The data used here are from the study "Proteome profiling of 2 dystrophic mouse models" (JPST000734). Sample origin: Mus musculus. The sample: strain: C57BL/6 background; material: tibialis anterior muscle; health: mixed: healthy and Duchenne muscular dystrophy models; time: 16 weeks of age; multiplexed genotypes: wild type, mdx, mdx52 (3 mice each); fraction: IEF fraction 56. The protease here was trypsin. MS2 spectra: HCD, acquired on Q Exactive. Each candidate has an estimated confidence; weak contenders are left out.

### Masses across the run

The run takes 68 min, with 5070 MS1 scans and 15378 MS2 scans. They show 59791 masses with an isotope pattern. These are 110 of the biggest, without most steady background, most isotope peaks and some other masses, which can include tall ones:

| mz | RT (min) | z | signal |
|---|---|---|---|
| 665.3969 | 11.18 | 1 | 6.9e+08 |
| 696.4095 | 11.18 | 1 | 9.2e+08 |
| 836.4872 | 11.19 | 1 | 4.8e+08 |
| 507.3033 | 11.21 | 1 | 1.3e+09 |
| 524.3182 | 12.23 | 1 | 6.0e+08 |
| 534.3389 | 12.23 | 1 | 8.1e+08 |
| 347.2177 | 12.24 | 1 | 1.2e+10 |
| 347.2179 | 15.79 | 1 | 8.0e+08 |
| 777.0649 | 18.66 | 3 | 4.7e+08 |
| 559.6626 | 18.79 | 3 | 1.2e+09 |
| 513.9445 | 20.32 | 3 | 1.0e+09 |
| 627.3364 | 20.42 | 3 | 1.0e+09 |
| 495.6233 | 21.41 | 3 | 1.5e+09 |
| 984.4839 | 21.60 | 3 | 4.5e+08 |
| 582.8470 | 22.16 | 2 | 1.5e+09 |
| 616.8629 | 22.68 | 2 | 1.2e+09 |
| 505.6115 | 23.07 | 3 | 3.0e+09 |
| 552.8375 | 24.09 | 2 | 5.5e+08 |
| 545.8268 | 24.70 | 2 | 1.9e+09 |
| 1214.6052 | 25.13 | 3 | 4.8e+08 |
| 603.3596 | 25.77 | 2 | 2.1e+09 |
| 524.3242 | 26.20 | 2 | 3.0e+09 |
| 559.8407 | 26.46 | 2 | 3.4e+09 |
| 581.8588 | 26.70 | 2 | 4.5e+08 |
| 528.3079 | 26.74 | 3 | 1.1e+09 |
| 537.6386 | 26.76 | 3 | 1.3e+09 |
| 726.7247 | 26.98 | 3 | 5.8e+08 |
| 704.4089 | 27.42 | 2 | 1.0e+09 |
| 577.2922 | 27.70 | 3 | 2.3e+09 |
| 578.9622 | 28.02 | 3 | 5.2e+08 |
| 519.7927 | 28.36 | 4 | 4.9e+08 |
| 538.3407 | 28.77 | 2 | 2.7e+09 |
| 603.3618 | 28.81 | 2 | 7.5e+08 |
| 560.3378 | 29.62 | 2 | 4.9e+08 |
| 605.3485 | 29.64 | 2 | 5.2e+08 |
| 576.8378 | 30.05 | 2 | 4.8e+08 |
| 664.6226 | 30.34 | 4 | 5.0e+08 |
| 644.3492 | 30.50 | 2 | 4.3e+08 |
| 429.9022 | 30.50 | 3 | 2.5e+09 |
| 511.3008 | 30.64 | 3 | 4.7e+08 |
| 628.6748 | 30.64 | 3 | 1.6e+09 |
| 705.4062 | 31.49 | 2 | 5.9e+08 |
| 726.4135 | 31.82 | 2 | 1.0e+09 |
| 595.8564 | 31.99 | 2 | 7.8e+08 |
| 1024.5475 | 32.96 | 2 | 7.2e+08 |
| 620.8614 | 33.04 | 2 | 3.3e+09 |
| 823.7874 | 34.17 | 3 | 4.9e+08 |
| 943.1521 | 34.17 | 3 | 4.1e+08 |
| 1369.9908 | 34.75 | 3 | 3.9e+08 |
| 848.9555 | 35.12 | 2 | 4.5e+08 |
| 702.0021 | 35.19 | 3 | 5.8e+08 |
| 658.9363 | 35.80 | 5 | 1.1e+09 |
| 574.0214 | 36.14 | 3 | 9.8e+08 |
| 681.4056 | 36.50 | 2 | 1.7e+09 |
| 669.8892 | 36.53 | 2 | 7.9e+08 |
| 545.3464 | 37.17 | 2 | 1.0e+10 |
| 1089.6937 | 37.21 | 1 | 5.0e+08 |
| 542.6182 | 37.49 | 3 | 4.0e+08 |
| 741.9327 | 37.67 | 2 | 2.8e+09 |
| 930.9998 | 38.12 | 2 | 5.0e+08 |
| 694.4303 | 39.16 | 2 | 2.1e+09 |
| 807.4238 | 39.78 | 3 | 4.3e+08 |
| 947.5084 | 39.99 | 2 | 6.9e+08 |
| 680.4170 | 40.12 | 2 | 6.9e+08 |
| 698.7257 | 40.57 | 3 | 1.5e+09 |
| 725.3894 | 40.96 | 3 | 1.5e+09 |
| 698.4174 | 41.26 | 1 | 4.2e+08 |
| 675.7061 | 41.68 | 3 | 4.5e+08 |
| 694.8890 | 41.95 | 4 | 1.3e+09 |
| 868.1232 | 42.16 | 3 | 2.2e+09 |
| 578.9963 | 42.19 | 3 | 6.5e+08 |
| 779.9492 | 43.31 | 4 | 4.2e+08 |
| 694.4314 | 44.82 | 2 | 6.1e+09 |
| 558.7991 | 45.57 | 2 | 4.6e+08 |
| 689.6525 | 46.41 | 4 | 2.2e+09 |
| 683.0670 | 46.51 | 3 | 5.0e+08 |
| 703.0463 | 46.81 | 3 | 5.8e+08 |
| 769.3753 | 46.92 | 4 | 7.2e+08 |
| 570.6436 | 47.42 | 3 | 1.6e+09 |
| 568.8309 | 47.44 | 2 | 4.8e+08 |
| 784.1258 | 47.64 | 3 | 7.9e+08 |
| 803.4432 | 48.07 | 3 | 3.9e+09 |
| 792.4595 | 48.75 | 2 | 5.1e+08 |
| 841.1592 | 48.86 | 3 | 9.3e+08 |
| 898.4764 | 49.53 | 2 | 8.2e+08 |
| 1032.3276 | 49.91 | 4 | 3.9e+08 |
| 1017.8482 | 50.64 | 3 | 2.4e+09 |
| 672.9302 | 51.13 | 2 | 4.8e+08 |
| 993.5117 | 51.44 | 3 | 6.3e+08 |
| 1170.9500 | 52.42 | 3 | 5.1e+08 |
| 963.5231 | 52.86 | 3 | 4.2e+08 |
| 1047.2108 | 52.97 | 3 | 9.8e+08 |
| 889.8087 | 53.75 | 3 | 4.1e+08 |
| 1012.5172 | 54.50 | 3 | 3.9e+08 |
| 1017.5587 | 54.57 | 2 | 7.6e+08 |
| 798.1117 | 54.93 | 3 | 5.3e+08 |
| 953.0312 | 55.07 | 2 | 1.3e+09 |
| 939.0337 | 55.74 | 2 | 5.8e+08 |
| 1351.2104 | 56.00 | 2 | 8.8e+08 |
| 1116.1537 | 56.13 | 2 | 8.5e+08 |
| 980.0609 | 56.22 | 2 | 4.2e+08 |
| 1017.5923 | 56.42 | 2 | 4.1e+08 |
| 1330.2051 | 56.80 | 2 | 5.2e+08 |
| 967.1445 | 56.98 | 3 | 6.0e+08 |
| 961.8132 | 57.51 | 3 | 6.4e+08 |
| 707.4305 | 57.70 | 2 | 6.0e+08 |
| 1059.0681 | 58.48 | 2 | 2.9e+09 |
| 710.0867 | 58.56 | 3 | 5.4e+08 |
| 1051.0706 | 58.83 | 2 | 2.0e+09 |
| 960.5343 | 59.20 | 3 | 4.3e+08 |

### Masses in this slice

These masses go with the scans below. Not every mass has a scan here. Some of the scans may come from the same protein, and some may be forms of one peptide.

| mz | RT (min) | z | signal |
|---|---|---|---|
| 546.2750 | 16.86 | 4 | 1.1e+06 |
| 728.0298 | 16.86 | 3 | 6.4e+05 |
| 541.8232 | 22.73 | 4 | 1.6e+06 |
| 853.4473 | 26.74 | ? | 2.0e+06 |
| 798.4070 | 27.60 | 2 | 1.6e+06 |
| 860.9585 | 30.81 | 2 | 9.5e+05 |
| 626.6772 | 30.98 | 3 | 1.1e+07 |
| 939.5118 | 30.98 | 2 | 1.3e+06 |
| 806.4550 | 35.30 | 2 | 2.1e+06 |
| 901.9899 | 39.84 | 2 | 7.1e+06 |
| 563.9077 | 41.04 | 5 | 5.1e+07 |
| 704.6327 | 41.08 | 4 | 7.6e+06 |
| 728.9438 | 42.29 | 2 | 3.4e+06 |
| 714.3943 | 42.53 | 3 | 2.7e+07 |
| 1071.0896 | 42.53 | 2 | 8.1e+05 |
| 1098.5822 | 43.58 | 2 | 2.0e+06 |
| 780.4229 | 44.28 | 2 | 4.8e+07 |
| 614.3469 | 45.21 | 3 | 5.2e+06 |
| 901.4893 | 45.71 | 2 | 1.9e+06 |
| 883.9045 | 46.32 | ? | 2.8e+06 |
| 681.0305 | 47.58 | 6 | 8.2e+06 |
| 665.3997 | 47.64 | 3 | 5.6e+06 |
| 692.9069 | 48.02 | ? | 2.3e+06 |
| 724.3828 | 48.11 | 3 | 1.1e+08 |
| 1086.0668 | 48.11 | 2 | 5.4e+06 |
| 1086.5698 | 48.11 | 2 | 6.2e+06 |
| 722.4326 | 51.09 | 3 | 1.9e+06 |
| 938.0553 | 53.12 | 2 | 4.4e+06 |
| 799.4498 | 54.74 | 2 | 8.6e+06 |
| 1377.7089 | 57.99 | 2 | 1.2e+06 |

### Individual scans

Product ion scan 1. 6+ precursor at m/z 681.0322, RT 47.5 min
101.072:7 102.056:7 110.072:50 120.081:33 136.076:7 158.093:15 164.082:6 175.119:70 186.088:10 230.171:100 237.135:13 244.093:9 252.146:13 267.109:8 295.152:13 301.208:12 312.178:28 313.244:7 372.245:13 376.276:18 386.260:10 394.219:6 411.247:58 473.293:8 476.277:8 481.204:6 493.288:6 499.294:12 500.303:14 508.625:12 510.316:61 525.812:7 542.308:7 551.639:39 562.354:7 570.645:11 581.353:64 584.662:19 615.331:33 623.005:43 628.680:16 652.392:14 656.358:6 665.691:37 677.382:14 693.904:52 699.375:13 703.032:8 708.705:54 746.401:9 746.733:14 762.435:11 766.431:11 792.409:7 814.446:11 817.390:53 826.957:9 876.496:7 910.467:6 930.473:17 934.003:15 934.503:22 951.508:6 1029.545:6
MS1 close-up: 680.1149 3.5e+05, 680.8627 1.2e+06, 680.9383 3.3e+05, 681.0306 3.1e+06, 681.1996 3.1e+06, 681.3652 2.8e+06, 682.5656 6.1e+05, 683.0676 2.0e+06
Fragment assignments:
- 175.119: y1 +R
- 312.178: y2 +H
- 411.247: y3 +V
- 510.316: y4 +V
- 581.353: y5 +A
- 652.392: y6 +A
- 766.431: y7 +N
- 951.508: y9 +GQ
- 814.446: y13++
- 301.208: b1 +[TMT6plex]-A
- 372.245: b2 +A
- 500.303: b3 +Q
- 615.331: b4 +D
- 817.390: b6 +SD
- 930.473: b7 +L
- 1029.545: b8 +V
- 693.904: b9++ +K[TMT6plex]
- 762.435: b10++ +H
- 508.625: b10+++
- 826.957: b11++ +E
- 551.639: b11+++
- 876.496: b12++ +V
- 584.662: b12+++
- 934.003: b13++ +D
- 623.005: b13+++
- 665.691: b14+++ +Q
- 708.705: b15+++ +E
- 746.401: b16+++ +L
- 158.093: y1-NH3
- 295.152: y2-NH3
- 394.219: y3-NH3
- 493.288: y4-NH3
- 186.088: internal-GQ
- 237.135: internal-VH
- 244.093: internal-QD
- 267.109: internal-HE
- 473.293: internal-K[TMT6plex]N[Deamidated]
- 481.204: internal-HEVD
- 562.354: internal-GFK[TMT6plex]
- 677.382: internal-DGFK[TMT6plex]
- 101.072: immonium Q
- 102.056: immonium E
- 110.072: immonium H
- 120.081: immonium F
- 230.171: whole tag
- 746.733: b16+++ isotope
- 934.503: b13++ isotope
Sequence: [TMT6plex]-AAQDSDLVK[TMT6plex]HEVDQELTDGFK[TMT6plex]N[Deamidated]GQNAAVVHR isolated at M+1, probability 75%; alternatively [TMT6plex]-AAQDSDLVK[TMT6plex]HEVDQELTDGFK[TMT6plex]NGQNAAVVHR isolated at M+2, probability 10%

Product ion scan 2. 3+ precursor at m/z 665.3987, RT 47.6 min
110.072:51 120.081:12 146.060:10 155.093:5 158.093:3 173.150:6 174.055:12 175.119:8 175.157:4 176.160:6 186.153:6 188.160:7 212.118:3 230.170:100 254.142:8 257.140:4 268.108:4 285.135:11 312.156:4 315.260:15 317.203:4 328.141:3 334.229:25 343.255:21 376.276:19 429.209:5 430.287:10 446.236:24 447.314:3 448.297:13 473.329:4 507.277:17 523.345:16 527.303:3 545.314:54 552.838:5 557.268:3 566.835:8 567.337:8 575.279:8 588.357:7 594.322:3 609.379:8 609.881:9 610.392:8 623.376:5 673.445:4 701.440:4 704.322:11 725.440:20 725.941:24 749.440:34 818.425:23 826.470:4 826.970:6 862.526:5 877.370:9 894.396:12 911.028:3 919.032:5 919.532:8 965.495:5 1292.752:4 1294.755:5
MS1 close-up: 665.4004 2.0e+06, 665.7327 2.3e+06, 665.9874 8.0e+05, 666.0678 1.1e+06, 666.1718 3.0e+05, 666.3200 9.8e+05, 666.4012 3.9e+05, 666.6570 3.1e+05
Fragment assignments:
- 376.276: y1 +K[TMT6plex]
- 523.345: y2 +F
- 749.440: y4 +PE
- 862.526: y5 +L
- 610.392: y6++ +K[TMT6plex]
- 725.440: y8++ +TE
- 826.470: y10++ +SD
- 343.255: b1 +[TMT6plex]-I
- 430.287: b2 +S
- 545.314: b3 +D
- 566.835: b6++ +TEK[TMT6plex]
- 623.376: b7++ +L
- 527.303: b3-H2O
- 315.260: a1
- 588.357: internal-TEK[TMT6plex]
- 701.440: internal-TEK[TMT6plex]L
- 120.081: immonium F
- 230.170: whole tag
- 567.337: b6++ isotope
- 725.941: y8++ isotope
- 826.970: y10++ isotope
Sequence: [TMT6plex]-ISDTEK[TMT6plex]LPEFK[TMT6plex], probability 99%

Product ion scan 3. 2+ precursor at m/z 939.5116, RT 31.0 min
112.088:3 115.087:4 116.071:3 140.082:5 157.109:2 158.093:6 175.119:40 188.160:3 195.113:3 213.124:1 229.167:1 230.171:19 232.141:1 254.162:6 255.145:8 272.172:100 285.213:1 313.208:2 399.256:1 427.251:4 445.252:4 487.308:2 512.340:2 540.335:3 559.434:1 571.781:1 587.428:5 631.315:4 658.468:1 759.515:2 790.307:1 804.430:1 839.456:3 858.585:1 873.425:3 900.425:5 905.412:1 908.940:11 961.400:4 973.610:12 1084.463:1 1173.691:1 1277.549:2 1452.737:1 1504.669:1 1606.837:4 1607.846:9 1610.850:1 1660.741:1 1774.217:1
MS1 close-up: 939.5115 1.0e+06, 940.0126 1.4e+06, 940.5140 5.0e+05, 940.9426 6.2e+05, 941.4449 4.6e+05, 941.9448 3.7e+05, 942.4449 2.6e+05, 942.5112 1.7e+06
Fragment assignments:
- 175.119: y1 +R
- 272.172: y2 +P
- 905.412: y8
- 587.428: b1 +[TMT6plex]-K[TMT6plex]
- 658.468: b2 +A
- 759.515: b3 +T
- 858.585: b4 +V
- 973.610: b5 +D
- 1173.691: b7 +AE
- 1606.837: b11
- 157.109: y1-H2O
- 158.093: y1-NH3
- 254.162: y2-H2O
- 255.145: y2-NH3
- 559.434: a1
- 112.088: immonium R-NH3
- 230.171: whole tag
Sequence: [TMT6plex]-K[TMT6plex]ATVDAEGNFDPR, probability 99%

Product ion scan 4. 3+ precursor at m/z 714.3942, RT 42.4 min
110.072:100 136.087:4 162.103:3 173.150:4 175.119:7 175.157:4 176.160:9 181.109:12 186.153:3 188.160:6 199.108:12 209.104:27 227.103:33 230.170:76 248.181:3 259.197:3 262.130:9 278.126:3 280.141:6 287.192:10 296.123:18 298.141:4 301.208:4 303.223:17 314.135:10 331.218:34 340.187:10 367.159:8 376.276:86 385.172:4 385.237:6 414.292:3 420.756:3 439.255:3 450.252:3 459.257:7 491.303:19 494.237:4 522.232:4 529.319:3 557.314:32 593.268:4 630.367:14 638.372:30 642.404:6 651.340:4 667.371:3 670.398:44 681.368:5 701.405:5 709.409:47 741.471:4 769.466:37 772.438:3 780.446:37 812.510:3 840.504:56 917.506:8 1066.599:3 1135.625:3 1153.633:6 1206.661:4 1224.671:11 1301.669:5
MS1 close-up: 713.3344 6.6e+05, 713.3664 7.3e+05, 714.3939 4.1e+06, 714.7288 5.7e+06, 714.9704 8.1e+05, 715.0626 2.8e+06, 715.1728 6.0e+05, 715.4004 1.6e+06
Fragment assignments:
- 376.276: y1 +K[TMT6plex]
- 491.303: y2 +D
- 638.372: y3 +F
- 709.409: y4 +A
- 780.446: y5 +A
- 917.506: y6 +H
- 459.257: y6++
- 1301.669: y10
- 651.340: y10++
- 331.218: b1 +[TMT6plex]-T
- 557.314: b3 +PE
- 670.398: b4 +I
- 769.466: b5 +V
- 840.504: b6 +A
- 1066.599: b8 +PE
- 1153.633: b9 +S
- 1224.671: b10 +A
- 681.368: b11++ +H
- 450.252: y6-H2O++
- 1135.625: b9-H2O
- 1206.661: b10-H2O
- 303.223: a1
- 529.319: a3
- 642.404: a4
- 741.471: a5
- 812.510: a6
- 181.109: internal-AH-CO
- 199.108: internal-PE-CO
- 209.104: internal-AH
- 227.103: internal-PE
- 280.141: internal-AHA
- 296.123: internal-PES-H2O
- 298.141: internal-APE
- 314.135: internal-PES
- 340.187: internal-PEI
- 385.172: internal-APES
- 439.255: internal-PEIV
- 522.232: internal-PESAH
- 593.268: internal-PESAHA
- 110.072: immonium H
- 230.170: whole tag
Sequence: [TMT6plex]-TPEIVAPESAHAAFDK[TMT6plex], probability 99%

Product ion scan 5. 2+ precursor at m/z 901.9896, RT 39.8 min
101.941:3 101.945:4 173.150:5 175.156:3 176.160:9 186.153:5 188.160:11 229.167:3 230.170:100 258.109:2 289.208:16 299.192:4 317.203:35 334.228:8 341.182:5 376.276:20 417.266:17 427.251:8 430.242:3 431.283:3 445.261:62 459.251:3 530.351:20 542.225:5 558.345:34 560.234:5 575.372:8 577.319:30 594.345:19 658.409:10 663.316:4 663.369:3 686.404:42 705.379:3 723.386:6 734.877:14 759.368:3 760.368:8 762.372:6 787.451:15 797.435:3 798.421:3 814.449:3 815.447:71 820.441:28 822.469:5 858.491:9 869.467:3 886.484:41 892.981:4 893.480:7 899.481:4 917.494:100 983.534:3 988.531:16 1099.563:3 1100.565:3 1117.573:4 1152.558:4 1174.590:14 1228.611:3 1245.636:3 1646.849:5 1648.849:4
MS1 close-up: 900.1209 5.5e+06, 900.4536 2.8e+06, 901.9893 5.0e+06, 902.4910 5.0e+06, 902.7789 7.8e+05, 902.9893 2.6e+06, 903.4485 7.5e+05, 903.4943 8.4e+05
Fragment assignments:
- 376.276: y1 +K[TMT6plex]
- 594.345: y2 +W[Dioxidation]
- 723.386: y3 +E
- 820.441: y4 +P
- 917.494: y5 +P
- 459.251: y5++
- 988.531: y6 +A
- 1117.573: y7 +E
- 1245.636: y8 +Q
- 317.203: b1 +[TMT6plex]-S
- 445.261: b2 +Q
- 558.345: b3 +L
- 686.404: b4 +Q
- 815.447: b5 +E
- 886.484: b6 +A
- 983.534: b7 +P
- 577.319: y2-NH3
- 705.379: y3-H2O
- 899.481: y5-H2O
- 1099.563: y7-H2O
- 1228.611: y8-NH3
- 427.251: b2-H2O
- 797.435: b5-H2O
- 798.421: b5-NH3
- 289.208: a1
- 417.266: a2
- 530.351: a3
- 658.409: a4
- 787.451: a5
- 858.491: a6
- 892.981: parent-H2O++
- 893.480: parent-NH3++
- 258.109: internal-QE
- 542.225: internal-PPEW[Dioxidation]
- 230.170: whole tag
- 1100.565: y7-H2O isotope
Sequence: [TMT6plex]-SQLQEAPPEW[Dioxidation]K[TMT6plex], probability 90%

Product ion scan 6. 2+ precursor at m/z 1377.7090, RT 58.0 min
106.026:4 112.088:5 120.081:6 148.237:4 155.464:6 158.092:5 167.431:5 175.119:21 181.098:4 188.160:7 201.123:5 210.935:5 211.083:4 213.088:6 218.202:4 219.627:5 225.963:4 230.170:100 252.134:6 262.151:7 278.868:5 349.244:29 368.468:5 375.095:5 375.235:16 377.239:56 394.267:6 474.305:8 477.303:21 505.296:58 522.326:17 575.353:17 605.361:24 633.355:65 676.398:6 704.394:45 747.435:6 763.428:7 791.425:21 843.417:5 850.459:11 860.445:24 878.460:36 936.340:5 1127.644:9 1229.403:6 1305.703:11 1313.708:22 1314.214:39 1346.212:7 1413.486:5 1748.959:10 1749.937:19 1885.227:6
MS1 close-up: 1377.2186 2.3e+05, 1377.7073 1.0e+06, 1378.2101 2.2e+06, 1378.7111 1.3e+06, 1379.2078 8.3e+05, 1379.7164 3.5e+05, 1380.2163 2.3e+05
Fragment assignments:
- 175.119: y1 +R
- 262.151: y2 +S
- 375.235: y3 +L
- 474.305: y4 +V
- 575.353: y5 +T
- 377.239: b1 +[TMT6plex]-F
- 505.296: b2 +Q
- 633.355: b3 +Q
- 704.394: b4 +A
- 791.425: b5 +S
- 878.460: b6 +S
- 158.092: y1-NH3
- 1127.644: y10-CH4SO
- 860.445: b6-H2O
- 349.244: a1
- 477.303: a2
- 605.361: a3
- 676.398: a4
- 763.428: a5
- 850.459: a6
- 201.123: internal-VT
- 112.088: immonium R-NH3
- 120.081: immonium F
- 230.170: whole tag
Sequence: [TMT6plex]-FQQASSPM[Oxidation]ALQELM[Oxidation]EQVTVLSR, probability 99%

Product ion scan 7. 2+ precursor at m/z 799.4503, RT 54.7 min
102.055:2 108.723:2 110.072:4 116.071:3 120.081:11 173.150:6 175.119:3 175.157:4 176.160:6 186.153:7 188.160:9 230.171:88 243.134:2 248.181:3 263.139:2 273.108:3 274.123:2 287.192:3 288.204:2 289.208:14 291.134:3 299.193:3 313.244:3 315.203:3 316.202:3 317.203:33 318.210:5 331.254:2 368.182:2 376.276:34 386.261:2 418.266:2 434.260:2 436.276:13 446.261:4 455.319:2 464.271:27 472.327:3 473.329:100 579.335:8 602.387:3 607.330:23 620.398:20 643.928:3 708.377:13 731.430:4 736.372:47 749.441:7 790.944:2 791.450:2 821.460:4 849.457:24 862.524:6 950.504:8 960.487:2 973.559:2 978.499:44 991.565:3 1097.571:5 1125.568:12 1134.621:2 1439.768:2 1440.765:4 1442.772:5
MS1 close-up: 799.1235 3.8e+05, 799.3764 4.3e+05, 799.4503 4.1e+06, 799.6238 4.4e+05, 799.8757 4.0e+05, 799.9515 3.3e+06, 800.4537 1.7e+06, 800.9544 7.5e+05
Fragment assignments:
- 376.276: y1 +K[TMT6plex]
- 473.329: y2 +P
- 620.398: y3 +F
- 749.441: y4 +E
- 862.524: y5 +L
- 991.565: y6 +E
- 1134.621: y7 +E[Methyl]
- 317.203: b1 +[TMT6plex]-S
- 464.271: b2 +F
- 607.330: b3 +E[Methyl]
- 736.372: b4 +E
- 849.457: b5 +L
- 978.499: b6 +E
- 1125.568: b7 +F
- 455.319: y2-H2O
- 602.387: y3-H2O
- 731.430: y4-H2O
- 973.559: y6-H2O
- 446.261: b2-H2O
- 960.487: b6-H2O
- 289.208: a1
- 436.276: a2
- 579.335: a3
- 708.377: a4
- 821.460: a5
- 950.504: a6
- 1097.571: a7
- 243.134: internal-EL
- 263.139: internal-FE[Methyl]-CO
- 273.108: internal-E[Methyl]E
- 291.134: internal-FE[Methyl]
- 102.055: immonium E
- 120.081: immonium F
- 230.171: whole tag
Sequence: [TMT6plex]-SFE[Methyl]ELEFPK[TMT6plex], probability 90%

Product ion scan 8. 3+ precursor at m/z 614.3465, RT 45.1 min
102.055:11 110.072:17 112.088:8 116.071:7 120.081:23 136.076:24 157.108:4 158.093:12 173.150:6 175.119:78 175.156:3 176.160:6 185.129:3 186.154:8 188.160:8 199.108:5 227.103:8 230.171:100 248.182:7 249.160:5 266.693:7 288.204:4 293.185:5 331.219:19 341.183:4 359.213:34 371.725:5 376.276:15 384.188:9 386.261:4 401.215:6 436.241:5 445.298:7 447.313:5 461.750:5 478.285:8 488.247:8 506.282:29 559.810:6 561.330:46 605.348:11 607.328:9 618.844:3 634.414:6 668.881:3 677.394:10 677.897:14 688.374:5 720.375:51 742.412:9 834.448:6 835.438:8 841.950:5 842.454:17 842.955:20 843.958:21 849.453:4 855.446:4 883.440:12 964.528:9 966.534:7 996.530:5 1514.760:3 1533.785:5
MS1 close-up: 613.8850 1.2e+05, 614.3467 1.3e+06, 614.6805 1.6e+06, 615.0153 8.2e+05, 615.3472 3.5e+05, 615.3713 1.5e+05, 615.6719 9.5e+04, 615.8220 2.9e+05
Fragment assignments:
- 175.119: y1 +R
- 401.215: y3 +PE
- 488.247: y4 +S
- 561.330: y7++ +YLK[TMT6plex]
- 618.844: y8++ +D
- 359.213: b1 +[TMT6plex]-E
- 506.282: b2 +F
- 605.348: b3 +V
- 720.375: b4 +D
- 883.440: b5 +Y
- 996.530: b6 +L
- 677.394: b7++ +K[TMT6plex]
- 157.108: y1-H2O
- 158.093: y1-NH3
- 384.188: y3-NH3
- 668.881: b7-NH3++
- 331.219: a1
- 478.285: a2
- 855.446: a5
- 199.108: internal-PE-CO
- 227.103: internal-PE
- 445.298: internal-K[TMT6plex]S
- 634.414: internal-YLK[TMT6plex]
- 102.055: immonium E
- 112.088: immonium R-NH3
- 120.081: immonium F
- 136.076: immonium Y
- 230.171: whole tag
- 677.897: b7++ isotope
Sequence: [TMT6plex]-EFVDYLK[TMT6plex]SPER, probability 99%

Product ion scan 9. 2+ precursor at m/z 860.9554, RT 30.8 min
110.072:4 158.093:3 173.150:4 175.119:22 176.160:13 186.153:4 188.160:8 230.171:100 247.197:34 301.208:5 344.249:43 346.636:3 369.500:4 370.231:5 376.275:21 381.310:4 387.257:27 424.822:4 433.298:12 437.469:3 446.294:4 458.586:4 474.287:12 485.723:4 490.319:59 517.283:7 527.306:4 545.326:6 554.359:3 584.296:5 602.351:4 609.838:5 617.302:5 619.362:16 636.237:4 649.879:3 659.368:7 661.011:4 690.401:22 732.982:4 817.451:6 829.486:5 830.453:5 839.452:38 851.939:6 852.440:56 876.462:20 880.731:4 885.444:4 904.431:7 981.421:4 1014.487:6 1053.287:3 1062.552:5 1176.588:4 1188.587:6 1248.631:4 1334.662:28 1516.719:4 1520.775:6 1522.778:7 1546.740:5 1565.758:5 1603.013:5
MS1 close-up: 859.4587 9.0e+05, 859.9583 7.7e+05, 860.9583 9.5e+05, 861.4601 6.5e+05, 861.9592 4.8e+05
Fragment assignments:
- 376.275: y1 +K[TMT6plex]
- 433.298: y2 +G
- 490.319: y3 +G
- 619.362: y4 +E
- 690.401: y5 +A
- 876.462: y7 +GE
- 1062.552: y8 +W
- 1176.588: y10 +GG
- 1334.662: y12 +SA
- 387.257: b1 +[TMT6plex]-R[Deamidated]
- 474.287: b2 +S
- 545.326: b3 +A
- 602.351: b4 +G
- 659.368: b5 +G
- 885.444: b7-NH3
- 1014.487: b8-NH3
- 446.294: a2
- 852.440: parent-NH3++
- 230.171: whole tag
Sequence: [TMT6plex]-R[Deamidated]SAGGWGEAEGGK[TMT6plex], probability 90%

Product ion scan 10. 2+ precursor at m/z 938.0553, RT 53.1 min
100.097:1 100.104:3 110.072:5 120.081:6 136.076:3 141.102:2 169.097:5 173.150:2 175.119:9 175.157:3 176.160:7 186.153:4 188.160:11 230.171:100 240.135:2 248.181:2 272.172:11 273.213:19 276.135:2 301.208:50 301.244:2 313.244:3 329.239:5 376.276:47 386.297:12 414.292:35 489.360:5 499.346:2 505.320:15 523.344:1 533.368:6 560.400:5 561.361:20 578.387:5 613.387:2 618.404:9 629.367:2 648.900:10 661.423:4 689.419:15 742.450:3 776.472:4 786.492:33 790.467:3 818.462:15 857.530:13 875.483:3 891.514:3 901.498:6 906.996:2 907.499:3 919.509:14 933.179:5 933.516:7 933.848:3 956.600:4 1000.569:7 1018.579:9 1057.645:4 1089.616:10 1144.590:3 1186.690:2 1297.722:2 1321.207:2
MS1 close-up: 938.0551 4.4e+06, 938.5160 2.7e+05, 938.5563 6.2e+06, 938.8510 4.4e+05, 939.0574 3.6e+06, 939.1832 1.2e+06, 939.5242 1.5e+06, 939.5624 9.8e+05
Fragment assignments:
- 376.276: y1 +K[TMT6plex]
- 505.320: y2 +E
- 618.404: y3 +I
- 786.492: y5 +PA
- 857.530: y6 +A
- 956.600: y7 +V
- 1057.645: y8 +T
- 301.208: b1 +[TMT6plex]-A
- 414.292: b2 +L
- 561.361: b3 +F
- 689.419: b4 +Q
- 818.462: b5 +E
- 919.509: b6 +T
- 1018.579: b7 +V
- 1089.616: b8 +A
- 1297.722: y10-NH3
- 901.498: b6-H2O
- 1000.569: b7-H2O
- 273.213: a1
- 386.297: a2
- 533.368: a3
- 661.423: a4
- 790.467: a5
- 891.514: a6
- 141.102: internal-AP-CO
- 169.097: internal-AP
- 240.135: internal-APA
- 276.135: internal-FQ
- 120.081: immonium F
- 230.171: whole tag
Sequence: [TMT6plex]-ALFQETVAPAIEK[TMT6plex], probability 99%

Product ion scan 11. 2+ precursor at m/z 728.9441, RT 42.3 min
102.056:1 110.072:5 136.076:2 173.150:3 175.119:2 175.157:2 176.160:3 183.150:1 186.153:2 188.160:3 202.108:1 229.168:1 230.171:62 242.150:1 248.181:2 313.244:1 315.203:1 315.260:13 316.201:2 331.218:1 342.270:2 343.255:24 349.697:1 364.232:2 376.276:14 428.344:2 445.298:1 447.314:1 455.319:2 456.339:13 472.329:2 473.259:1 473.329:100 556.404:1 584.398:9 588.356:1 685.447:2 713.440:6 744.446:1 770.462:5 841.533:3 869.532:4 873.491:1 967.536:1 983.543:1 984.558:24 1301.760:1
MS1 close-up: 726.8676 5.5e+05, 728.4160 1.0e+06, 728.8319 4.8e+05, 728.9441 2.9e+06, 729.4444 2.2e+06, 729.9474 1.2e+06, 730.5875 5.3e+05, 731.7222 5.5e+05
Fragment assignments:
- 376.276: y1 +K[TMT6plex]
- 473.329: y2 +P
- 588.356: y3 +D
- 744.446: y5 +GV
- 873.491: y6 +E
- 343.255: b1 +[TMT6plex]-I
- 456.339: b2 +L
- 584.398: b3 +Q
- 713.440: b4 +E
- 770.462: b5 +G
- 869.532: b6 +V
- 984.558: b7 +D
- 455.319: y2-H2O
- 983.543: y7-H2O
- 967.536: b7-NH3
- 315.260: a1
- 428.344: a2
- 556.404: a3
- 685.447: a4
- 841.533: a6
- 242.150: internal-LQ
- 102.056: immonium E
- 230.171: whole tag
Sequence: [TMT6plex]-ILQEGVDPK[TMT6plex], probability 99%

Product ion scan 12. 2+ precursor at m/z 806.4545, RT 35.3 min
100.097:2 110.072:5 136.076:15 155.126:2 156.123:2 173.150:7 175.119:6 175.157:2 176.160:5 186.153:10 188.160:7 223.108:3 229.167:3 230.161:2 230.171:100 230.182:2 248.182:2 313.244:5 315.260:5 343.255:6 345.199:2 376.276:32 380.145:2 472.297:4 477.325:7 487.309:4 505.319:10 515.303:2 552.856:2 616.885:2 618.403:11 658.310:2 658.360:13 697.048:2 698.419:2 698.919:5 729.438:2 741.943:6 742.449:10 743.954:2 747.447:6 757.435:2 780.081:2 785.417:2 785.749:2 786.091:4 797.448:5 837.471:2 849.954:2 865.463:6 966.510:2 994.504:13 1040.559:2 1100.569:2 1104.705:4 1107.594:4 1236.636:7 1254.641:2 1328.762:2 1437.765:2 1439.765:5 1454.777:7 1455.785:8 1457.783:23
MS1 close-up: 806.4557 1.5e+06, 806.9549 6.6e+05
Fragment assignments:
- 376.276: y1 +K[TMT6plex]
- 505.319: y2 +E
- 618.403: y3 +L
- 747.447: y4 +E
- 1104.705: y5 +K[TMT6plex]
- 552.856: y5++
- 616.885: y6++ +Q
- 698.419: y7++ +Y
- 380.145: b3 +[Acetyl]-SSY
- 865.463: b5 +QK[TMT6plex]
- 994.504: b6 +E
- 1107.594: b7 +L
- 1236.636: b8 +E
- 487.309: y2-H2O
- 729.438: y4-H2O
- 837.471: a5
- 966.510: a6
- 797.448: parent-H2O++
- 136.076: immonium Y
- 230.171: whole tag
Sequence: [Acetyl]-SSYQK[TMT6plex]ELEK[TMT6plex], probability 99%

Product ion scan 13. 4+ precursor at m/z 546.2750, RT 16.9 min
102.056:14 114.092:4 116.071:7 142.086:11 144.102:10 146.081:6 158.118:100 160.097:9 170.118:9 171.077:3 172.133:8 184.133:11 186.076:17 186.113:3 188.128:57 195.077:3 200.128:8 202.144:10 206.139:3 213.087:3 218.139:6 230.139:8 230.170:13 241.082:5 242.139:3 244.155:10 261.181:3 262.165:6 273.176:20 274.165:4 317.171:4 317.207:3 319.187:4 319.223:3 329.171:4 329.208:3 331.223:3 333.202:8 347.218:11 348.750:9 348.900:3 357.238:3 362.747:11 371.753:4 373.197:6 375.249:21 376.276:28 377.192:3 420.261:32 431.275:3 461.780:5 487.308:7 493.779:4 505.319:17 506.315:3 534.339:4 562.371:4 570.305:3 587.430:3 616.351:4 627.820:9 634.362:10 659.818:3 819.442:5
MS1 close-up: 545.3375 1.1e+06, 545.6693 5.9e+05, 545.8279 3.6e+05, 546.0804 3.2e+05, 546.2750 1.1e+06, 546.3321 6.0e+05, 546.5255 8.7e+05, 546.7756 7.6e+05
Fragment assignments:
- 376.276: y1 +K[TMT6plex]
- 505.319: y2 +E
- 634.362: y3 +E
- 587.430: b1 +[TMT6plex]-K[TMT6plex]
- 362.747: b2++ +H
- 420.261: b3++ +N[Deamidated]
- 493.779: b4++ +M[Oxidation]
- 659.818: b7++ +C[Carbamidomethyl]GD
- 487.308: y2-H2O
- 244.155: y2-H2O++
- 616.351: y3-H2O
- 373.197: y4-H2O++
- 102.056: immonium E
- 230.170: whole tag
Sequence: [TMT6plex]-K[TMT6plex]HN[Deamidated]M[Oxidation]C[Carbamidomethyl]GDTEEEK[TMT6plex], probability 99%

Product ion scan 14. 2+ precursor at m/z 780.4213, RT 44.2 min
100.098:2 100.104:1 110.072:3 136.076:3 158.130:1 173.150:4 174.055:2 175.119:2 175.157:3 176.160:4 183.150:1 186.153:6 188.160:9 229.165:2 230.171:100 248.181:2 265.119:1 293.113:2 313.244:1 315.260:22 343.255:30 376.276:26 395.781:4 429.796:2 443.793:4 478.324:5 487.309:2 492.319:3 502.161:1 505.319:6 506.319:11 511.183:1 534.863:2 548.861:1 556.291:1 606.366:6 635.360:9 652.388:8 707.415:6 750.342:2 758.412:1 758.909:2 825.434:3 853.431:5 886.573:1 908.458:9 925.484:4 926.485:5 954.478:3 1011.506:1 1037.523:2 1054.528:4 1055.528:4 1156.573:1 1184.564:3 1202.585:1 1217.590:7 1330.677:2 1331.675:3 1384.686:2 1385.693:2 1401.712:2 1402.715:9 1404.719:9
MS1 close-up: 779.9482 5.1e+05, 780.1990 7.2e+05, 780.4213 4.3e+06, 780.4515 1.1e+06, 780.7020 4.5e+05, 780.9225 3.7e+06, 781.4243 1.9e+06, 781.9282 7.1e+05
Fragment assignments:
- 376.276: y1 +K[TMT6plex]
- 505.319: y2 +E
- 606.366: y3 +T
- 707.415: y4 +T
- 925.484: y5 +W[Dioxidation]
- 1054.528: y6 +E
- 1217.590: y7 +Y
- 343.255: b1 +[TMT6plex]-L
- 506.319: b2 +Y
- 635.360: b3 +E
- 853.431: b4 +W[Dioxidation]
- 954.478: b5 +T
- 1055.528: b6 +T
- 1184.564: b7 +E
- 487.309: y2-H2O
- 908.458: y5-NH3
- 1037.523: b6-H2O
- 315.260: a1
- 478.324: a2
- 825.434: a4
- 926.485: a5
- 1156.573: a7
- 265.119: internal-YE-CO
- 293.113: internal-YE
- 511.183: internal-YEW[Dioxidation]
- 136.076: immonium Y
- 230.171: whole tag
Sequence: [TMT6plex]-LYEW[Dioxidation]TTEK[TMT6plex], probability 90%

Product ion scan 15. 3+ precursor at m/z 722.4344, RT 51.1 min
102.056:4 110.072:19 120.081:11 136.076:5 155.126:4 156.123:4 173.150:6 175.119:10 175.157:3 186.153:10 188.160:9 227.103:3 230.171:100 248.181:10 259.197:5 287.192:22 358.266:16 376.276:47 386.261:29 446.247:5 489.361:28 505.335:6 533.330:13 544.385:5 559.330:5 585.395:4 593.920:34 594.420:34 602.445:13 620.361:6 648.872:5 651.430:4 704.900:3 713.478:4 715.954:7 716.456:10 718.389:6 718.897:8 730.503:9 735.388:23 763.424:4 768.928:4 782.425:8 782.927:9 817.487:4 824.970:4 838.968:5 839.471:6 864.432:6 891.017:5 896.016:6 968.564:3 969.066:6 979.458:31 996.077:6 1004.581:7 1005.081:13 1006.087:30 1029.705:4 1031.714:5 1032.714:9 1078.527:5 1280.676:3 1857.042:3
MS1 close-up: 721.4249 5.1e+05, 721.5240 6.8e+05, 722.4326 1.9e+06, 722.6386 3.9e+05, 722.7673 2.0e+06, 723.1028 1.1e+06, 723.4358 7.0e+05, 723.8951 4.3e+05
Fragment assignments:
- 376.276: y1 +K[TMT6plex]
- 489.361: y2 +L
- 602.445: y3 +I
- 730.503: y4 +Q
- 544.385: y5++ +K[TMT6plex]
- 593.920: y6++ +V
- 651.430: y7++ +D
- 715.954: y8++ +E
- 287.192: b1 +[TMT6plex]-G
- 386.261: b2 +V
- 533.330: b3 +F
- 620.361: b4 +S
- 735.388: b5 +D
- 864.432: b6 +E
- 979.458: b7 +D
- 1078.527: b8 +V
- 718.389: b9++ +K[TMT6plex]
- 782.425: b10++ +Q
- 838.968: b11++ +I
- 713.478: y4-NH3
- 259.197: a1
- 358.266: a2
- 505.335: a3
- 585.395: internal-VK[TMT6plex]Q
- 102.056: immonium E
- 120.081: immonium F
- 230.171: whole tag
- 594.420: y6++ isotope
- 716.456: y8++ isotope
- 718.897: b9++ isotope
- 782.927: b10++ isotope
- 839.471: b11++ isotope
Sequence: [TMT6plex]-GVFSDEDVK[TMT6plex]QILK[TMT6plex], probability 99%

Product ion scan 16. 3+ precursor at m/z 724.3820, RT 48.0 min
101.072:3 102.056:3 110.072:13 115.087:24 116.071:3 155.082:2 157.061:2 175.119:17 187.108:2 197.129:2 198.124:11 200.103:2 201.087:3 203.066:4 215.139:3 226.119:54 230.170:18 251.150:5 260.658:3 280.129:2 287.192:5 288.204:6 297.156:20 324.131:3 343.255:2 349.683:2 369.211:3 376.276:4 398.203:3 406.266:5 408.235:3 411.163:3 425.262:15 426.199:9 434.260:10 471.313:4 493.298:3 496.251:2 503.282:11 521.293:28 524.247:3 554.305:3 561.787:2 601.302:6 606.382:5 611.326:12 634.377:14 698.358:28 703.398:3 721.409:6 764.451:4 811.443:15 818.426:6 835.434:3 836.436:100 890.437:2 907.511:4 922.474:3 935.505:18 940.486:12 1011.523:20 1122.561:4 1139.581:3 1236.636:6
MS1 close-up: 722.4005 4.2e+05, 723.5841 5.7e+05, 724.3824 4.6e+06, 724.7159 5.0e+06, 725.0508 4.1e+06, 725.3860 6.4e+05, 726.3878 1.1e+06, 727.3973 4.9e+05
Fragment assignments:
- 175.119: y1 +R
- 288.204: y2 +L
- 425.262: y3 +H
- 554.305: y4 +E
- 611.326: y5 +G
- 698.358: y6 +S
- 349.683: y6++
- 811.443: y7 +I
- 940.486: y8 +E
- 1011.523: y9 +A
- 1139.581: y10 +Q
- 1236.636: y11 +P
- 287.192: b1 +[TMT6plex]-G
- 434.260: b2 +F
- 521.293: b3 +S
- 634.377: b4 +L
- 721.409: b5 +S
- 836.436: b6 +D
- 935.505: b7 +V
- 408.235: y3-NH3
- 922.474: y8-H2O
- 1122.561: y10-NH3
- 503.282: b3-H2O
- 703.398: b5-H2O
- 818.426: b6-H2O
- 406.266: a2
- 493.298: a3
- 606.382: a4
- 907.511: a7
- 197.129: internal-VP
- 198.124: internal-PQ-CO
- 200.103: internal-QA
- 201.087: internal-AE
- 203.066: internal-SD
- 226.119: internal-PQ
- 251.150: internal-HL
- 297.156: internal-PQA
- 324.131: internal-GEH
- 411.163: internal-SGEH
- 426.199: internal-PQAE
- 101.072: immonium Q
- 102.056: immonium E
- 110.072: immonium H
- 230.170: whole tag
Sequence: [TMT6plex]-GFSLSDVPQAEISGEHLR, probability 99%

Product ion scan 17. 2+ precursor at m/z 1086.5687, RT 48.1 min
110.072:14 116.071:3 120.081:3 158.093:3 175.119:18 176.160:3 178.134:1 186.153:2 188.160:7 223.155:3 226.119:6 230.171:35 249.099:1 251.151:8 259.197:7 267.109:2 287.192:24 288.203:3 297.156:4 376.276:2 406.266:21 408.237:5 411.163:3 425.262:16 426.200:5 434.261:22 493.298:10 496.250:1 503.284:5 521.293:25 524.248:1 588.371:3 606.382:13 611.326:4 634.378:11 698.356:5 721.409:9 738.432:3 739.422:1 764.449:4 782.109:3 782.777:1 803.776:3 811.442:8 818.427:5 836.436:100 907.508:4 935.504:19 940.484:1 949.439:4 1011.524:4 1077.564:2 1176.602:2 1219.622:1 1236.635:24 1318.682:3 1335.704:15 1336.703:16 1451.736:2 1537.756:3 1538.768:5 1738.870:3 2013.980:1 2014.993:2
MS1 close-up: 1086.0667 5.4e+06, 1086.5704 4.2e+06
Fragment assignments:
- 175.119: y1 +R
- 288.203: y2 +L
- 425.262: y3 +H
- 611.326: y5 +GE
- 698.356: y6 +S
- 811.442: y7 +I
- 940.484: y8 +E
- 1011.524: y9 +A
- 1236.635: y11 +PQ
- 1335.704: y12 +V
- 1537.756: y14 +SD
- 287.192: b1 +[TMT6plex]-G
- 434.261: b2 +F
- 521.293: b3 +S
- 634.378: b4 +L
- 721.409: b5 +S
- 836.436: b6 +D
- 935.504: b7 +V
- 158.093: y1-NH3
- 408.237: y3-NH3
- 1318.682: y12-NH3
- 503.284: b3-H2O
- 818.427: b6-H2O
- 259.197: a1
- 406.266: a2
- 493.298: a3
- 606.382: a4
- 907.508: a7
- 1077.564: parent-NH3++
- 223.155: internal-HL-CO
- 226.119: internal-PQ
- 249.099: internal-EH-H2O
- 251.151: internal-HL
- 267.109: internal-EH
- 297.156: internal-PQA
- 411.163: internal-SGEH
- 426.200: internal-PQAE
- 110.072: immonium H
- 120.081: immonium F
- 230.171: whole tag
- 1336.703: y12 isotope
- 1538.768: y14 isotope
Sequence: [TMT6plex]-GFSLSDVPQAEISGEHLR isolated at M+1, probability 99%

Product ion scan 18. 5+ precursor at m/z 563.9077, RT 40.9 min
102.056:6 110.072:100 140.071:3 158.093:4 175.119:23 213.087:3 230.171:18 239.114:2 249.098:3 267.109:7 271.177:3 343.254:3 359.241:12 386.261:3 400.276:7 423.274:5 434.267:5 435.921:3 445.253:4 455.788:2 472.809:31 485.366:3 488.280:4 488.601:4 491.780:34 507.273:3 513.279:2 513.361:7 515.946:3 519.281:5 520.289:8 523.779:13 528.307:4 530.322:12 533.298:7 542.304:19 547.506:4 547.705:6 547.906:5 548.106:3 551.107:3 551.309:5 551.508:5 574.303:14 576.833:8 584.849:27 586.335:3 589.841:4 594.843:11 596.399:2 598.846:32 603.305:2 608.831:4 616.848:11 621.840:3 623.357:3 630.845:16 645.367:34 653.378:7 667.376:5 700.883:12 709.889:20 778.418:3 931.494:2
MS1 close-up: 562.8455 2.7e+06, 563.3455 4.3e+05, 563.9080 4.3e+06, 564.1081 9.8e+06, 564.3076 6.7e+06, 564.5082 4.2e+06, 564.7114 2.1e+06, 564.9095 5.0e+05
Fragment assignments:
- 175.119: y1 +R
- 359.241: y3 +AI
- 488.280: y4 +E
- 423.274: y5++ +K[TMT6plex]
- 472.809: y6++ +V
- 530.322: y7++ +D
- 594.843: y8++ +E
- 645.367: y9++ +T
- 709.889: y10++ +E
- 778.418: y11++ +H
- 519.281: y11+++
- 343.254: b1 +[TMT6plex]-L
- 400.276: b2 +G
- 513.361: b3 +L
- 523.779: b7++
- 574.303: b8++ +T
- 630.845: b9++ +L
- 158.093: y1-NH3
- 271.177: y2-NH3
- 586.335: y8-NH3++
- 700.883: y10-H2O++
- 596.399: b4-CH4SO
- 621.840: b9-H2O++
- 485.366: a3
- 551.107: parent-CH4SO^5
- 239.114: internal-HE-CO
- 249.098: internal-HE-H2O
- 267.109: internal-HE
- 102.056: immonium E
- 110.072: immonium H
- 230.171: whole tag
- 551.309: parent-CH4SO^5 isotope
- 551.508: parent-CH4SO^5 2nd isotope
Sequence: [TMT6plex]-LGLM[Oxidation]RDDTLHETEDVK[TMT6plex]EAIR, probability 99%

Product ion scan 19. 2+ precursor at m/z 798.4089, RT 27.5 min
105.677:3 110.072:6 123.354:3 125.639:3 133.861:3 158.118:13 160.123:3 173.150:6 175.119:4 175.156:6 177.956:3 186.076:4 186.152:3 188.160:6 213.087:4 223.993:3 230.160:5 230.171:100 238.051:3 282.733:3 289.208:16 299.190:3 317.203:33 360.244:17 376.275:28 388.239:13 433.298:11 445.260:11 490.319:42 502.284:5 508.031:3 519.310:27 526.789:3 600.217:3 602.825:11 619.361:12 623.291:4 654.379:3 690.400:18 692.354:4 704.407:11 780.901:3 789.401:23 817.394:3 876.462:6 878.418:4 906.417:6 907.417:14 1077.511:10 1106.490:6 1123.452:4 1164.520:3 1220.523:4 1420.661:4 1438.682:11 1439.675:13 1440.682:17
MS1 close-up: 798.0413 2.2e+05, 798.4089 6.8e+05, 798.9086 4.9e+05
Against scan 9, the neutral mass is about 125.09 Da lighter. Shared peaks include scan 9's y1, y2, y3, y4, y5 and y7.
Fragment assignments:
- 376.275: y1 +K[TMT6plex]
- 433.298: y2 +G
- 490.319: y3 +G
- 619.361: y4 +E
- 690.400: y5 +A
- 876.462: y7 +GE
- 317.203: b1 +[TMT6plex]-S
- 388.239: b2 +A
- 445.260: b3 +G
- 502.284: b4 +G
- 906.417: b7 +W[Dioxidation]GE
- 1106.490: b9 +AE
- 1077.511: y8-NH3
- 289.208: a1
- 360.244: a2
- 878.418: a7
- 789.401: parent-H2O++
- 230.171: whole tag
Sequence: [TMT6plex]-SAGGW[Dioxidation]GEAEGGK[TMT6plex], probability 90%

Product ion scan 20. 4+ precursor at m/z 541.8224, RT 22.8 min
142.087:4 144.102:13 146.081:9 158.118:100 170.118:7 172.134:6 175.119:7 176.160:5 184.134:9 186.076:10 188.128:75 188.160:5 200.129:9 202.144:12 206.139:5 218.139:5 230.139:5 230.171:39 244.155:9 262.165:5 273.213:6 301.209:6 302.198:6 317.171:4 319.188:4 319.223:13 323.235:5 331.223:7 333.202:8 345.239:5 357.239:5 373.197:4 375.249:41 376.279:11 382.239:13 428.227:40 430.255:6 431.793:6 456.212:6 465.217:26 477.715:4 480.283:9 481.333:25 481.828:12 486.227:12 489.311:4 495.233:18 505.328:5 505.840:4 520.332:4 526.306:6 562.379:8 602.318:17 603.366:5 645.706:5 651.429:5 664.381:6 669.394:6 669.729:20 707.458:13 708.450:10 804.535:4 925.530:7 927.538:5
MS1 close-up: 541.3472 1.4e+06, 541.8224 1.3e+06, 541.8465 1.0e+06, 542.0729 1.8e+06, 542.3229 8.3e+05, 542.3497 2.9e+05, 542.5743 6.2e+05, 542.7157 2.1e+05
Fragment assignments:
- 376.279: y1 +K[TMT6plex]
- 505.328: y2 +E
- 431.793: y3++ +K[TMT6plex]
- 481.333: y4++ +V
- 603.366: y6++ +ED
- 301.209: b1 +[TMT6plex]-A
- 430.255: b2 +E
- 480.283: b5++ +GK[TMT6plex]D
- 602.318: b7++ +ED
- 244.155: y2-H2O++
- 273.213: a1
- 230.171: whole tag
Sequence: [TMT6plex]-AEGK[TMT6plex]DEDVK[TMT6plex]EK[TMT6plex], probability 90%

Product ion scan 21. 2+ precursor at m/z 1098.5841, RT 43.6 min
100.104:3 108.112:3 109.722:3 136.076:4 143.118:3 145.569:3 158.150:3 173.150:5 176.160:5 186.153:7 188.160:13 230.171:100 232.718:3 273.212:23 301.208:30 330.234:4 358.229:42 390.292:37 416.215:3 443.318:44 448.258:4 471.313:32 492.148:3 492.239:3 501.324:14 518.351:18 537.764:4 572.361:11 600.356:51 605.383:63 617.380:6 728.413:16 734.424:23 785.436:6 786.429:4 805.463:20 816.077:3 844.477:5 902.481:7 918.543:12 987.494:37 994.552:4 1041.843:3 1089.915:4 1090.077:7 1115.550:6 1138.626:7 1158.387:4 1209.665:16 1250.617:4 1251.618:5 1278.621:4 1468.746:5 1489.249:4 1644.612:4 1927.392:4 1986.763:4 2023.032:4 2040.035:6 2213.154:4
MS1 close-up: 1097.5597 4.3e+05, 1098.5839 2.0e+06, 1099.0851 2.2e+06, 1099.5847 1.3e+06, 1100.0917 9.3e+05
Fragment assignments: nothing assigned
Sequence: no peptide assigned

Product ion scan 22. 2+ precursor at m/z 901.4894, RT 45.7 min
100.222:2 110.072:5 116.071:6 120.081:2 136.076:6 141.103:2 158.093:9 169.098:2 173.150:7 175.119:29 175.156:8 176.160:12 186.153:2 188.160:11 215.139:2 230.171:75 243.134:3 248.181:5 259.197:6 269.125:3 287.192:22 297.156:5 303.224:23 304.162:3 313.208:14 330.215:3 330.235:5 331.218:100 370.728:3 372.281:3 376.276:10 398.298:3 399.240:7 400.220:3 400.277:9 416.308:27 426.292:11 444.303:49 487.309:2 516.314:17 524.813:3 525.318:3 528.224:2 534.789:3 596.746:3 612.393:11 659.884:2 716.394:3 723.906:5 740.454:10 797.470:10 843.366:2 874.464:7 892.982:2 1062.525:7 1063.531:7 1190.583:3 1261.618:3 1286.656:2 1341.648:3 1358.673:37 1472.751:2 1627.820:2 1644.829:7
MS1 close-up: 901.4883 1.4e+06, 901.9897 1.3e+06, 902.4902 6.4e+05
Fragment assignments:
- 175.119: y1 +R
- 304.162: y2 +E
- 516.314: y4 +VL
- 716.394: y6 +AE
- 874.464: y8 +GT
- 1062.525: y10 +GM
- 1190.583: y11 +Q
- 1261.618: y12 +A
- 1358.673: y13 +P
- 331.218: b1 +[TMT6plex]-T
- 444.303: b2 +L
- 612.393: b4 +PA
- 740.454: b5 +Q
- 797.470: b6 +G
- 1286.656: b11
- 158.093: y1-NH3
- 399.240: y3-H2O
- 400.220: y3-NH3
- 1341.648: y13-NH3
- 426.292: b2-H2O
- 303.224: a1
- 416.308: a2
- 892.982: parent-NH3++
- 141.103: internal-PA-CO
- 169.098: internal-PA
- 215.139: internal-LE-CO
- 243.134: internal-LE
- 297.156: internal-PAQ
- 230.171: whole tag
- 1063.531: y10 isotope
Sequence: [TMT6plex]-TLPAQGMGTAEVLER, probability 99%

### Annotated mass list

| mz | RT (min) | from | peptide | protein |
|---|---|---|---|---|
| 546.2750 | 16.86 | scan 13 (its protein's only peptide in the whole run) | [TMT6plex]-K[TMT6plex]HN[Deamidated]M[Oxidation]C[Carbamidomethyl]GDTEEEK[TMT6plex] | Gstm5 (rests on one peptide) |
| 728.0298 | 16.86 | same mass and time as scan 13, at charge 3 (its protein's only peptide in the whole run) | [TMT6plex]-K[TMT6plex]HN[Deamidated]M[Oxidation]C[Carbamidomethyl]GDTEEEK[TMT6plex] | Gstm5 (rests on one peptide) |
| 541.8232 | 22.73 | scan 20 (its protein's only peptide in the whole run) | [TMT6plex]-AEGK[TMT6plex]DEDVK[TMT6plex]EK[TMT6plex] | Pcf11 (rests on one peptide) |
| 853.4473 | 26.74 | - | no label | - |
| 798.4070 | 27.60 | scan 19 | [TMT6plex]-SAGGW[Dioxidation]GEAEGGK[TMT6plex] | Ryr1 |
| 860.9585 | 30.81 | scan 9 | [TMT6plex]-R[Deamidated]SAGGWGEAEGGK[TMT6plex] | Ryr1 |
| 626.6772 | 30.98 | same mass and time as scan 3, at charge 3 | [TMT6plex]-K[TMT6plex]ATVDAEGNFDPR | Ryr1 |
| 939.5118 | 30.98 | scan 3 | [TMT6plex]-K[TMT6plex]ATVDAEGNFDPR | Ryr1 |
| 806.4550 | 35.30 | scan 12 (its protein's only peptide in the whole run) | [Acetyl]-SSYQK[TMT6plex]ELEK[TMT6plex] | Tmod4 (rests on one peptide) |
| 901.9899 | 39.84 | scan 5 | [TMT6plex]-SQLQEAPPEW[Dioxidation]K[TMT6plex] | Fga |
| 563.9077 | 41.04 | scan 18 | [TMT6plex]-LGLM[Oxidation]RDDTLHETEDVK[TMT6plex]EAIR | Uqcrb |
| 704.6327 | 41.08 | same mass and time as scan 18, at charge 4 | [TMT6plex]-LGLM[Oxidation]RDDTLHETEDVK[TMT6plex]EAIR | Uqcrb |
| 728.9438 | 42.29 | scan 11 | [TMT6plex]-ILQEGVDPK[TMT6plex] | Hadha |
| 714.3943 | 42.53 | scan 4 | [TMT6plex]-TPEIVAPESAHAAFDK[TMT6plex] | Sgpl1 |
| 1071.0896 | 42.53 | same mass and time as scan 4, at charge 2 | [TMT6plex]-TPEIVAPESAHAAFDK[TMT6plex] | Sgpl1 |
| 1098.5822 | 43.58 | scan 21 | no label | - |
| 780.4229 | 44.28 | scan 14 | [TMT6plex]-LYEW[Dioxidation]TTEK[TMT6plex] | Ddb1 |
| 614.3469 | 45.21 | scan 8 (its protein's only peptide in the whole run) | [TMT6plex]-EFVDYLK[TMT6plex]SPER | Spg7 (rests on one peptide) |
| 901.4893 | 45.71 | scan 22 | [TMT6plex]-TLPAQGMGTAEVLER | Sgpl1 |
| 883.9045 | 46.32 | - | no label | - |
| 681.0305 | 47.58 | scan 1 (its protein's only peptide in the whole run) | [TMT6plex]-AAQDSDLVK[TMT6plex]HEVDQELTDGFK[TMT6plex]N[Deamidated]GQNAAVVHR isolated at M+1 (uncertain) | Tor1aip1 (rests on one peptide) |
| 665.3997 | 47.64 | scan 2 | [TMT6plex]-ISDTEK[TMT6plex]LPEFK[TMT6plex] | Phkb |
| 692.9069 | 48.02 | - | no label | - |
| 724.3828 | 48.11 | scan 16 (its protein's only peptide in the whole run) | [TMT6plex]-GFSLSDVPQAEISGEHLR | Gpc1 (rests on one peptide) |
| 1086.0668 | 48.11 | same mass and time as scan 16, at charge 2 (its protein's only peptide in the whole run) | [TMT6plex]-GFSLSDVPQAEISGEHLR | Gpc1 (rests on one peptide) |
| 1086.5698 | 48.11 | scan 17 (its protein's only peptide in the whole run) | [TMT6plex]-GFSLSDVPQAEISGEHLR isolated at M+1 | Gpc1 (rests on one peptide) |
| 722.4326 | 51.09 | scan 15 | [TMT6plex]-GVFSDEDVK[TMT6plex]QILK[TMT6plex] | Ryr1 |
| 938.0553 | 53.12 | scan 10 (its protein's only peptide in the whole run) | [TMT6plex]-ALFQETVAPAIEK[TMT6plex] | Mrpl41 (rests on one peptide) |
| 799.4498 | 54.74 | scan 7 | [TMT6plex]-SFE[Methyl]ELEFPK[TMT6plex] | Phkb |
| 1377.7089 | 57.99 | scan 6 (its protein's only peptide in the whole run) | [TMT6plex]-FQQASSPM[Oxidation]ALQELM[Oxidation]EQVTVLSR | Sec31b (rests on one peptide) |

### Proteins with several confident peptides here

- Scans 2 and 7: 2 peptides of Phosphorylase b kinase regulatory subunit beta (Phkb, Q7TSH2). These scans cover residues 665-684 of its 1085 residues.
- Scans 3, 9, 15 and 19: 4 peptides of Ryanodine receptor 1 (Ryr1, E9PZQ0). These scans cover residues 1338-1350, 1854-1866 and 2727-2739 of its 5035 residues.
- Scans 4 and 22: 2 peptides of Sphingosine-1-phosphate lyase 1 (Sgpl1, Q8R0X7). These scans cover residues 115-129 and 232-247 of its 568 residues.